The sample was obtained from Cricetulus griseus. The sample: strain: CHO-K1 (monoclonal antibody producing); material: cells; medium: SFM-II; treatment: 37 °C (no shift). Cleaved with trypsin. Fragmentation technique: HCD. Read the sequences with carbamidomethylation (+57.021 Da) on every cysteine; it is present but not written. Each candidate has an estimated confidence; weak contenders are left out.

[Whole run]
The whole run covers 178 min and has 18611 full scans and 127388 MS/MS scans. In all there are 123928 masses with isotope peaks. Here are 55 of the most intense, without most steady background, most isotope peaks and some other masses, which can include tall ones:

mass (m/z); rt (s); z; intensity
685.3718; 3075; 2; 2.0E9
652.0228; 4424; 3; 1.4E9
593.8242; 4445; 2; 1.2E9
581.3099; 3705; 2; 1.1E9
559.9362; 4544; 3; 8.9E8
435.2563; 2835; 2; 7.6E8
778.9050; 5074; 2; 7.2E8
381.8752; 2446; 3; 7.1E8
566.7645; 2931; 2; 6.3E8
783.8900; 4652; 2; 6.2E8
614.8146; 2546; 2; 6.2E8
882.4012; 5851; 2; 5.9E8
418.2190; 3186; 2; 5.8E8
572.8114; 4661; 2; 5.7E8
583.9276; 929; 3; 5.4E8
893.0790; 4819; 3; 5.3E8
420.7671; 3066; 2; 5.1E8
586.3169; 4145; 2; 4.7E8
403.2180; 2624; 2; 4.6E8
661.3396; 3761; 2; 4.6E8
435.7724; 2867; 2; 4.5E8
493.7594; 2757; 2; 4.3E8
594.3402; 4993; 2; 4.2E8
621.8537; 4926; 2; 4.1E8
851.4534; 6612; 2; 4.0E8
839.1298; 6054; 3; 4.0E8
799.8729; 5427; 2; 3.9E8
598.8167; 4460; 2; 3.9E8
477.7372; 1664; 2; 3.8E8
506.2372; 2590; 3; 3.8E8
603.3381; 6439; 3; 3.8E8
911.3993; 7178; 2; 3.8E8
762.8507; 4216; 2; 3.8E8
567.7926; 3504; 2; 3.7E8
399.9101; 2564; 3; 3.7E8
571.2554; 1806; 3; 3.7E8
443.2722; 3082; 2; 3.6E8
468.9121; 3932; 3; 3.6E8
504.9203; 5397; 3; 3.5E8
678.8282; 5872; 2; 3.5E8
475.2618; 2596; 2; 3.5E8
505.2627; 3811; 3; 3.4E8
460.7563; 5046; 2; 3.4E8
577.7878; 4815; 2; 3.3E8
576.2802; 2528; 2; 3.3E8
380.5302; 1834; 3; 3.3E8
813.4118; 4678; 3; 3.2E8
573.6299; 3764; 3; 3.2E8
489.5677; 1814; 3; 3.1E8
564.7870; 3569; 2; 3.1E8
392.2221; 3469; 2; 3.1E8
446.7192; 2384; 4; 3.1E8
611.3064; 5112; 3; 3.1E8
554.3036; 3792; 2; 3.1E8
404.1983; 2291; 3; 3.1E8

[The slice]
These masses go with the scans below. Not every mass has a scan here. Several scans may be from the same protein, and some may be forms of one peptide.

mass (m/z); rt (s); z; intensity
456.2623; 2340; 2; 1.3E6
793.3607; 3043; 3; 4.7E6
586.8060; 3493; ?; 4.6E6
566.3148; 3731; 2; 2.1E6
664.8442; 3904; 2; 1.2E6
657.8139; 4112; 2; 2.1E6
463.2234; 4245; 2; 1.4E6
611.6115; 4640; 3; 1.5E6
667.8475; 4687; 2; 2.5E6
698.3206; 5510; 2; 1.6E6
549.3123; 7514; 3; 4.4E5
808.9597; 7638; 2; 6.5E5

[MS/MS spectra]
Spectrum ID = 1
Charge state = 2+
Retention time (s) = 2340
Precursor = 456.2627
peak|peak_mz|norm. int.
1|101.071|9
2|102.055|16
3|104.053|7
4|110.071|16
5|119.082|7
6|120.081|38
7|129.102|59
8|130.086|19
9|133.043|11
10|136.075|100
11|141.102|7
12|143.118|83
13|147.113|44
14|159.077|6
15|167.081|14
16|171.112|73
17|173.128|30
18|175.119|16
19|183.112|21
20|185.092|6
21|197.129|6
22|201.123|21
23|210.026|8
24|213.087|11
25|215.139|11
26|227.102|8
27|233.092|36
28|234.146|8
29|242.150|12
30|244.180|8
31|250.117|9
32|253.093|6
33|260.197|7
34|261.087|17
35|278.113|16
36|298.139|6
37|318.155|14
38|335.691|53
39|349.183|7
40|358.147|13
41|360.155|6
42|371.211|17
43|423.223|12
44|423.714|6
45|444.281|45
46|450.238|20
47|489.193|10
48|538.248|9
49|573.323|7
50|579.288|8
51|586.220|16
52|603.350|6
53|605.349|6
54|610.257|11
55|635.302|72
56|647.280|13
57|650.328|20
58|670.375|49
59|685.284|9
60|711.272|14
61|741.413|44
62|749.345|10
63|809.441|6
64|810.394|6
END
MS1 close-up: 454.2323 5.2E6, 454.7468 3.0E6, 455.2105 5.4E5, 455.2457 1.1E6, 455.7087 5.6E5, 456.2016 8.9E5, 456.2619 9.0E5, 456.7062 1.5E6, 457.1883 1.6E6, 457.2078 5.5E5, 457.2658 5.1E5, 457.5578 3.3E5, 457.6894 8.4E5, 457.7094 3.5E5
Best candidate: AVAPEPLSK
Chance of being right: 0.99
Not ruled out: none in contention
Annotation:
ion	m/z
a2	143.118
b2	171.112
y1-18	129.102
y6(2+)	335.691
y6	670.375
y4	444.281
y7	741.413
y1	147.113
b5-18	450.238
y1-17	130.086
y7(2+)	371.211
immonium E	102.055
b3	242.150
y2	234.146
y5	573.323
int(APE)	298.139
Probable second peptide in the scan: YNPDFEK, 2+, precursor 456.71. Ions: b2 278.113, y3 423.223, y4 538.248, y5 635.302, y6 749.345

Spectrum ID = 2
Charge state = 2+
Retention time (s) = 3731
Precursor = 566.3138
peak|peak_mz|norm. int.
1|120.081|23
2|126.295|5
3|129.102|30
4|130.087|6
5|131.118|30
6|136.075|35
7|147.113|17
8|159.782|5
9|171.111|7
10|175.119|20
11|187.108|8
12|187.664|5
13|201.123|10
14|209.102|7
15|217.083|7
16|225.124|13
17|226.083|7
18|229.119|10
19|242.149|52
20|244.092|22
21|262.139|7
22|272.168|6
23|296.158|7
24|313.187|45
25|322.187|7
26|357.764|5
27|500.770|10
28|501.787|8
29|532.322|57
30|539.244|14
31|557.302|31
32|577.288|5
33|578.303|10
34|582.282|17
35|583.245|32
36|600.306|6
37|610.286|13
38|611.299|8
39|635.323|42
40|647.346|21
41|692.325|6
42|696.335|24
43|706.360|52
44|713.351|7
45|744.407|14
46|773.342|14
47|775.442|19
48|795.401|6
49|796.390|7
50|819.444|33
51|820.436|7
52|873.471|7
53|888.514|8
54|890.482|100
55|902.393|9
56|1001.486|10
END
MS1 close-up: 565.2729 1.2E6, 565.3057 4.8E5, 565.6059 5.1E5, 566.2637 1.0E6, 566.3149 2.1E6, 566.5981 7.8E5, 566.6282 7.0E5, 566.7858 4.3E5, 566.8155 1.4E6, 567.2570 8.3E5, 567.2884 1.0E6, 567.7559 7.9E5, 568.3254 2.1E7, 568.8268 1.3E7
Best candidate: LQALAGFQQR
Chance of being right: 0.99
Not ruled out: none in contention
Annotation:
ion	m/z
y8	890.482
b2	242.149
y6	706.360
b3	313.187
y5	635.323
y7	819.444
immonium F	120.081
y1	175.119
b2-17	225.124
y4	578.303
b3-17	296.158

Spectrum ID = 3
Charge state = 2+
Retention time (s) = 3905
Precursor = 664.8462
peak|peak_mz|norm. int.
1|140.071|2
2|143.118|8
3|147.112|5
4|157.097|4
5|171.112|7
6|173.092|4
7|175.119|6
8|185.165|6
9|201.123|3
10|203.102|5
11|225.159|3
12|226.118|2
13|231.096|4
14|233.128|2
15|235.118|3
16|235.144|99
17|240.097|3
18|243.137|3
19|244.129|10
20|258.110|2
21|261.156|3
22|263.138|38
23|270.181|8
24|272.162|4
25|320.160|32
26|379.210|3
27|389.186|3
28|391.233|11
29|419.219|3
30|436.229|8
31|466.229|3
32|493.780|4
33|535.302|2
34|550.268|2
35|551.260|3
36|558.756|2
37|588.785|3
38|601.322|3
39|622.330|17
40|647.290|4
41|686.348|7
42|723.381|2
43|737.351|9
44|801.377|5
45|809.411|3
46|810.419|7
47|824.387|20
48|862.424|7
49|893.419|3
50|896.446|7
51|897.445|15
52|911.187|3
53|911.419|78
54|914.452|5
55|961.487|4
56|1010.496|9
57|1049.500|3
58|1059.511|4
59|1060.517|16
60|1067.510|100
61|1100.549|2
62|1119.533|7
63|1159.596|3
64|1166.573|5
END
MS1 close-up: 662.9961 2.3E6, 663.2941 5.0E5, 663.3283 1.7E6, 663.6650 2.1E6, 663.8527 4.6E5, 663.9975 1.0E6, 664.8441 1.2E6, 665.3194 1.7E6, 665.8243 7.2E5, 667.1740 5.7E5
Best candidate: GLVYSSSFQNVK
Chance of being right: 0.85
Not ruled out: something unlisted 0.15
Annotation:
ion	m/z
a2	143.118
b3	270.181
b2	171.112
y8	896.446
y1	147.112
y9	1059.511
y7	809.411

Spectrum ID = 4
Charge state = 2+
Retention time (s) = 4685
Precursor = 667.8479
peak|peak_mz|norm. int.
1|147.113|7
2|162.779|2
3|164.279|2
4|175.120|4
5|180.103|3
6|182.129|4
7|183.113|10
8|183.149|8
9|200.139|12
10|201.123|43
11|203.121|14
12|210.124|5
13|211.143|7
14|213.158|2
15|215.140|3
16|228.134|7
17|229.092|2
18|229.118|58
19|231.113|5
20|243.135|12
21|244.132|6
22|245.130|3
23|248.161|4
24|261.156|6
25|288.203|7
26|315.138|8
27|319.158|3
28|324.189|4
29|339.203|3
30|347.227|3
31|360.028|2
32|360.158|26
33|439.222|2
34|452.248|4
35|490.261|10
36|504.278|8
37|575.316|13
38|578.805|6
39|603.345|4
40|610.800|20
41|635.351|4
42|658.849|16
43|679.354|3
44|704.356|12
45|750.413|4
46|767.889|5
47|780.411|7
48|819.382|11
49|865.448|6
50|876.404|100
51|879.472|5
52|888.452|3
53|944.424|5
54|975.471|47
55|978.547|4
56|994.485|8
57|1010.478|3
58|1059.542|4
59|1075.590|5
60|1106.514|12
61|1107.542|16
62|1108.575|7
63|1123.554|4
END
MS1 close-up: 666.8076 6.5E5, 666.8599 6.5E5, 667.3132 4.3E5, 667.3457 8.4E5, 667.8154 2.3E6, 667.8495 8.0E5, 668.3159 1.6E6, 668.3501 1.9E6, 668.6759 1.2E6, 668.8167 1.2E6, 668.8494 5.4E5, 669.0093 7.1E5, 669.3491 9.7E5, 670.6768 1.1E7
Best candidate: QVIEDFITQNK
Chance of being right: 0.99
Not ruled out: none in contention
Annotation:
ion	m/z
precursor-18(2+)	658.849
a2	200.139
y4	490.261
y8	994.485
y1	147.113
b2	228.134
y7	865.448
y2	261.156
y2-17	244.132
b2-18	210.124
y6	750.413
b3-17	324.189
b4-18	452.248
y5	603.345
Probable second peptide in the scan: DLMVGDEASELR, 2+, precursor 667.82. Ions: y1 175.120, b2 229.118, y2 288.203, b3 360.158, y4 504.278, y5 575.316, y6 704.356, y7 819.382, y8 876.404, y9 975.471, y10 1106.514

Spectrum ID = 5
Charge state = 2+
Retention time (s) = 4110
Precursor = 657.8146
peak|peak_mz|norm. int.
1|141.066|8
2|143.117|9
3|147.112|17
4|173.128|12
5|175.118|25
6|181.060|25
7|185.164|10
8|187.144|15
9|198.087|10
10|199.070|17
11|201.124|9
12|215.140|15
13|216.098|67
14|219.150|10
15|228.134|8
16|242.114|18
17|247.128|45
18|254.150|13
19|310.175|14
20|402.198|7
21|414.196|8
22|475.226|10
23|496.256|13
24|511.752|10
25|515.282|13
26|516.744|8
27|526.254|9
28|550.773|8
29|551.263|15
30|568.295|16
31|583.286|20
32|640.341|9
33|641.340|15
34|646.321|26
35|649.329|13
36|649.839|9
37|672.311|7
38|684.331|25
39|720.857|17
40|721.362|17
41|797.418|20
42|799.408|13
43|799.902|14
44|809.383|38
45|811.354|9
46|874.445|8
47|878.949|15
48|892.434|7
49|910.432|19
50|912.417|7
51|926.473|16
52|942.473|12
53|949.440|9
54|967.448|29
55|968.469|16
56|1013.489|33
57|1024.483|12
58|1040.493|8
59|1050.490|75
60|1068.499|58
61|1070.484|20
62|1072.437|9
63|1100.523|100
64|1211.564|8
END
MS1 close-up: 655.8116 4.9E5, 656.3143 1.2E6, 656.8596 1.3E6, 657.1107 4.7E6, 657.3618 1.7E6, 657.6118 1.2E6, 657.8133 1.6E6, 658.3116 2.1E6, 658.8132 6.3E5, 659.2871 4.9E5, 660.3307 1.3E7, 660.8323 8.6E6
Best candidate: KGTDIMYTGTID
Chance of being right: 0.99
Not ruled out: none in contention
Annotation:
ion	m/z
b10-18	1050.490
b10	1068.499
y2	247.128
b7	809.383
b9	967.448
b6	646.321
b8	910.432
b5	515.282
b9-18(2+)	475.226
b9-18	949.440
b4	402.198

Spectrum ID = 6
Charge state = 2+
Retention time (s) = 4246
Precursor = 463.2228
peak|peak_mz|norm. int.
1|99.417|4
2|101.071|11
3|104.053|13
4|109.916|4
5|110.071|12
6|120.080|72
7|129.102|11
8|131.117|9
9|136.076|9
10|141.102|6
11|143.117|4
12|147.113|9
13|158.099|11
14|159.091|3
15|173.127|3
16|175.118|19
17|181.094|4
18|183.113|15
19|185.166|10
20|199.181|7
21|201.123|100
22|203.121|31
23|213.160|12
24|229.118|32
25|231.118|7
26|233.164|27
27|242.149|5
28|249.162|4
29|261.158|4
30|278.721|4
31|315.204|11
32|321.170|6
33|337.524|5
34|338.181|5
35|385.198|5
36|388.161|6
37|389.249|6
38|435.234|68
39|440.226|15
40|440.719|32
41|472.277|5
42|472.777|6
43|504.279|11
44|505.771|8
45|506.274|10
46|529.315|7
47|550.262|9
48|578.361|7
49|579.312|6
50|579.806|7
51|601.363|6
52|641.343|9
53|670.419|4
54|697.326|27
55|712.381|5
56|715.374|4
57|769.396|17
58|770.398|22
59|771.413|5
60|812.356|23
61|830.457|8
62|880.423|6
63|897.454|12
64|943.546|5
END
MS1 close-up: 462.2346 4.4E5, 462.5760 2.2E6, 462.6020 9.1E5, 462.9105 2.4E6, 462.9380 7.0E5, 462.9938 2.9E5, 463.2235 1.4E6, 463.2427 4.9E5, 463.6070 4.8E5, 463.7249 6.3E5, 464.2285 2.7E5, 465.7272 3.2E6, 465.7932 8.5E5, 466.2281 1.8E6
Best candidate: LDFDPYR
Chance of being right: 0.99
Not ruled out: none in contention
Annotation:
ion	m/z
a2	201.123
immonium F	120.080
y3	435.234
b2	229.118
y5	697.326
y6	812.356
y1	175.118
immonium Y	136.076
y4	550.262
y2	338.181

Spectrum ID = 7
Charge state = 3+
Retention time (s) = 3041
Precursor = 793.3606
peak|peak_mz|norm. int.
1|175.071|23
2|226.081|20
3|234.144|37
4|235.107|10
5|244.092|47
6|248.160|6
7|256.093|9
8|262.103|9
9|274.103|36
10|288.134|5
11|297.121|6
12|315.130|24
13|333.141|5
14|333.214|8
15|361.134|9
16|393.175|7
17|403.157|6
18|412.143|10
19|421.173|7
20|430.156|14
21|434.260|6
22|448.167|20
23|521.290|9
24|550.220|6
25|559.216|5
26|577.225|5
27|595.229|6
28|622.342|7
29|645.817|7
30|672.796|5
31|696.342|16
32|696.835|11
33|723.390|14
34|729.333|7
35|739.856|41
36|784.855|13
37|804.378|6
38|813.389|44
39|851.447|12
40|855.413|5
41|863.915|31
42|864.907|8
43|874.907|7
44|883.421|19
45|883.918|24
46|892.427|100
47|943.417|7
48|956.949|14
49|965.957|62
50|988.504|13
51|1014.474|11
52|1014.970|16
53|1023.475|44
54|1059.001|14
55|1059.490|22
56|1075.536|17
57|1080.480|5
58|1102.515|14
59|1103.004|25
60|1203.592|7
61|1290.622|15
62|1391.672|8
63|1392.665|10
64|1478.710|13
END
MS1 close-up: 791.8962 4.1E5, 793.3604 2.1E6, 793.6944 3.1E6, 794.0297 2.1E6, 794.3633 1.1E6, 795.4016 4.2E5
Best candidate: SSSADFGTFSTSQSHQTTSTVSK
Chance of being right: 0.99
Not ruled out: none in contention
Annotation:
ion	m/z
y17(2+)	892.427
y18(2+)	965.957
b3-18	244.092
y19(2+)	1023.475
y15(2+)	813.389
y14(2+)	739.856
y2	234.144
int(SAD)	274.103
y16(2+)	863.915
b4-18	315.130
y17-17(2+)	883.918
b2	175.071
b5	448.167
y17-18(2+)	883.421
y10	1075.536
y13(2+)	696.342
y19-17(2+)	1014.970
y12	1290.622
y7	723.390
y18-18(2+)	956.949
y20(2+)	1059.001
b5-18	430.156
y21(2+)	1102.515
y9	988.504
y14	1478.710
y8	851.447
y19-18(2+)	1014.474
int(FS)	235.107
y13 M+1	1392.665
b3	262.103
int(SAD-18)	256.093
y5	521.290
int(SSAD)	361.134
y3	333.214
y13	1391.672
y12(2+)	645.817
int(GTFS)	393.175
y6	622.342
int(SADF)	421.173
y11	1203.592
b6	595.229
y15-18(2+)	804.378
y4	434.260
b6-18	577.225
b4	333.141

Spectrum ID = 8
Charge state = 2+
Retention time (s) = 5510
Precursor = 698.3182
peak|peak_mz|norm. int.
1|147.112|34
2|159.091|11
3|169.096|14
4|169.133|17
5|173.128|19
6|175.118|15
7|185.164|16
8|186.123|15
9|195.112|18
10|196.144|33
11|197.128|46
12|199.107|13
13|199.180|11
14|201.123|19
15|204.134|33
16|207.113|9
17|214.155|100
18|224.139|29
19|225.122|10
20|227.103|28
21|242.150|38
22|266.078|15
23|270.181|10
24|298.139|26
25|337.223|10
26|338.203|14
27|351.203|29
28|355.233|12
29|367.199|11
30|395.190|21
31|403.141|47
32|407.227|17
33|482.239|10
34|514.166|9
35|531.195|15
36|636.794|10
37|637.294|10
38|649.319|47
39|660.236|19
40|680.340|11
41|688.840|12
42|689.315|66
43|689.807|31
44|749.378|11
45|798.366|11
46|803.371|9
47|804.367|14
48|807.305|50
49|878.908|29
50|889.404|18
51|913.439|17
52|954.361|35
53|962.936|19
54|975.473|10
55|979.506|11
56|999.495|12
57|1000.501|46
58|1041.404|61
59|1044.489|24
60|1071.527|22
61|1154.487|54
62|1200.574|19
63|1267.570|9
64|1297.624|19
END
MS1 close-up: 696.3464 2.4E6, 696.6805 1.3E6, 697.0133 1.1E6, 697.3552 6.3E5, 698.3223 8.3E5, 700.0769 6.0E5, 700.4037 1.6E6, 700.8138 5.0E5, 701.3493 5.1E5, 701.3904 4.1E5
Best candidate: QILSFFEQHCS
Chance of being right: 0.99
Not ruled out: none in contention
Annotation:
ion	m/z
a2	214.155
precursor-18(2+)	689.315
y8	1041.404
y9	1154.487
y6	807.305
y3	403.141
b2	242.150
precursor-17(2+)	689.807
b2-18	224.139
int(LS)	201.123
y5	660.236
int(LS-28)	173.128
y4	531.195
y2	266.078
b3-17	338.203
b3	355.233
b3-18	337.223
b10-18(2+) M+1	637.294
b10-18(2+)	636.794
b2-17	225.122
y10	1267.570
y4-17	514.166

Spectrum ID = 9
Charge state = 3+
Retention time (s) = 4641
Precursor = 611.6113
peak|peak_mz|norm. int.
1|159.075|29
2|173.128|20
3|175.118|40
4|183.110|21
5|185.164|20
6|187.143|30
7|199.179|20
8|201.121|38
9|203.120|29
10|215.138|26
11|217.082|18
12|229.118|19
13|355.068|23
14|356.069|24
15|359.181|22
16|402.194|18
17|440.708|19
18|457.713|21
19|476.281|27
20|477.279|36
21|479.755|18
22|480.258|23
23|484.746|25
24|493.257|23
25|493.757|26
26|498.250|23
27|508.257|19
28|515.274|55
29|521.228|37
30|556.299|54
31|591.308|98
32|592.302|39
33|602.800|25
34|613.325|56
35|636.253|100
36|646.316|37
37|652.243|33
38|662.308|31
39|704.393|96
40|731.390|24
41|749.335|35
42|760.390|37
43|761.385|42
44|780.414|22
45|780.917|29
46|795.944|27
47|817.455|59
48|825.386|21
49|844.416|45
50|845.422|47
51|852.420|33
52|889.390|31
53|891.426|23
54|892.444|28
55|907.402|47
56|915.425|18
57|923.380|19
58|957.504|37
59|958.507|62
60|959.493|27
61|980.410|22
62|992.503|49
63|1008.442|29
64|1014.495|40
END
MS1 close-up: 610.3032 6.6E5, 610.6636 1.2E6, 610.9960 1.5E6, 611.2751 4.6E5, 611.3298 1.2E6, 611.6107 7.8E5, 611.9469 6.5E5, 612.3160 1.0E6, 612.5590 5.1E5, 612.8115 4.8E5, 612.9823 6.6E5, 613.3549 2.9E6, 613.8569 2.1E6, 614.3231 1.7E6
Best candidate: KGTDIM(+15.99)YTGTIDCWR
Chance of being right: 0.99
Not ruled out: none in contention
Annotation:
ion	m/z
y4	636.253
b5	515.274
y7	907.402
y1	175.118
y3	521.228
y5	749.335
y7-18	889.390
b6	662.308
y8	1008.442
b5-17	498.250
b7	825.386
b4	402.194

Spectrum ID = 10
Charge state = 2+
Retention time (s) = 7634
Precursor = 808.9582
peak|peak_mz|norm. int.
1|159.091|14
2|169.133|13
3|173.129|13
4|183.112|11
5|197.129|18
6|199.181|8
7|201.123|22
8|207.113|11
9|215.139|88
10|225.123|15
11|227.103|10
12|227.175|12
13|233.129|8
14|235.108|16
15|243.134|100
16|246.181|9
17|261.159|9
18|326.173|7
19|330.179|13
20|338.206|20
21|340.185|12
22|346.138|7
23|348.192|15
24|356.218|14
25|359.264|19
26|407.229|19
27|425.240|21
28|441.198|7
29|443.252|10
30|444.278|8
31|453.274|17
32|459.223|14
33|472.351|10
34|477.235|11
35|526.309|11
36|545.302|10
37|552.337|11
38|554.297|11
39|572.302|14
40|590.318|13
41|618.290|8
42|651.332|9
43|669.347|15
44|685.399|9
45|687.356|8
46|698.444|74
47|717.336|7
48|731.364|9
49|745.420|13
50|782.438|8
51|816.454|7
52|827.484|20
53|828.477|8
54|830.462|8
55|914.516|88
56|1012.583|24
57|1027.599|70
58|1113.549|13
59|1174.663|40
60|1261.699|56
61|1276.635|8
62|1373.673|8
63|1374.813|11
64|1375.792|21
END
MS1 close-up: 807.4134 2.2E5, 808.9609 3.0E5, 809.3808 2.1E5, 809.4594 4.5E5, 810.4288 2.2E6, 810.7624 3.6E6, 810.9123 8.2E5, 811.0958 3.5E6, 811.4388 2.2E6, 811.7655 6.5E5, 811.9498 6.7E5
Best candidate: ELLSFLSEPEILVK
Chance of being right: 0.99
Not ruled out: none in contention
Annotation:
ion	m/z
b2	243.134
a2	215.139
y8	914.516
y6	698.444
y9	1027.599
y11	1261.699
y10	1174.663
int(LS)	201.123
b4-18	425.240
b3-18	338.206
y7	827.484
y3	359.264
int(PEIL)	453.274
int(SF)	235.108
b2-18	225.123
int(LSF)	348.192
b3	356.218
b5-18	572.302
int(LS-28)	173.129
int(LSF-18)	330.179
b5	590.318
int(PEI)	340.185
int(LL)	227.175
int(LS-18)	183.112
int(FLSE)	477.235
int(SF-28)	207.113
int(PEILV)	552.337
b4	443.252
int(EP)	227.103
y4	472.351
y2	246.181
b6-18	685.399
int(FL)	261.159
int(LL-28)	199.181

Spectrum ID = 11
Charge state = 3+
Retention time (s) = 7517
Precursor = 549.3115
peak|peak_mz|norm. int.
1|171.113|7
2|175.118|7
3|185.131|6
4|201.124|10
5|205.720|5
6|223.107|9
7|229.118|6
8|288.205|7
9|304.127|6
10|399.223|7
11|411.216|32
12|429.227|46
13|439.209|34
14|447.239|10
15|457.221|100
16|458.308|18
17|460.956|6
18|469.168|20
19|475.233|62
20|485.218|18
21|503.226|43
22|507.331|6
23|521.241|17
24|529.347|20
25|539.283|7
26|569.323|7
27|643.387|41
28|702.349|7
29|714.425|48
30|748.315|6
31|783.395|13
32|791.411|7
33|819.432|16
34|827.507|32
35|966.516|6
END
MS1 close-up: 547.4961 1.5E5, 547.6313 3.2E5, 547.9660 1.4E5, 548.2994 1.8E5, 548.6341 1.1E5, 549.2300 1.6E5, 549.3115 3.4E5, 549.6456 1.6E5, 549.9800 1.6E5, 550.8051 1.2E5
Best candidate: YSAVLDAVIANAGLLR
Chance of being right: 0.90
Not ruled out: none in contention
Annotation:
ion	m/z
y7	714.425
y6	643.387
y8	827.507
y5	529.347
y4	458.308
b8	819.432
a2	223.107
int(AVLD)	399.223
y1	175.118
b7-18	702.349
y2	288.205
b3-18	304.127

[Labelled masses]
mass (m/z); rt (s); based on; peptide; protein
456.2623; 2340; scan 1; AVAPEPLSK; Nsun5
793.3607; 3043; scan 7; SSSADFGTFSTSQSHQTTSTVSK; Agfg1
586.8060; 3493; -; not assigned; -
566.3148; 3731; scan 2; LQALAGFQQR; Nsun5
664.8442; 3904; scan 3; GLVYSSSFQNVK; Nsun5
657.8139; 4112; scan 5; KGTDIMYTGTID; Slc25a5
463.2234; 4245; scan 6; LDFDPYR; Dnajc16
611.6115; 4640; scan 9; KGTDIM(+15.99)YTGTIDCWR; Slc25a5
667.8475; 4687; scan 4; QVIEDFITQNK; Dnajc16
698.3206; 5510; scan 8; QILSFFEQHCS; Rimoc1
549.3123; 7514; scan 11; YSAVLDAVIANAGLLR; Nsun5
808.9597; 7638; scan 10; ELLSFLSEPEILVK; Rimoc1

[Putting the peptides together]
- Scans 1, 2, 3 and 11: 4 peptides of 28S rRNA (cytosine-C(5))-methyltransferase (Nsun5, A0A8C2LKC7). These scans cover residues 23-34, 46-61, 331-340 and 437-445 of its 465 residues.
- Scans 4 and 6: 2 peptides of DnaJ homolog subfamily C member 16 (Dnajc16, G3I956). These scans cover residues 26-32 and 346-356 of its 772 residues.
- Scans 5 and 9: 2 peptides of ADP/ATP translocase (Slc25a5, A0A8C2LJ81). These scans cover residues 245-259 of its 298 residues.
- Scans 8 and 10: 2 peptides of RAB7A interacting MON1-CCZ1 complex subunit 1 (Rimoc1, A0A8C2QLW7). These scans cover residues 98-111 and 284-294 of its 294 residues.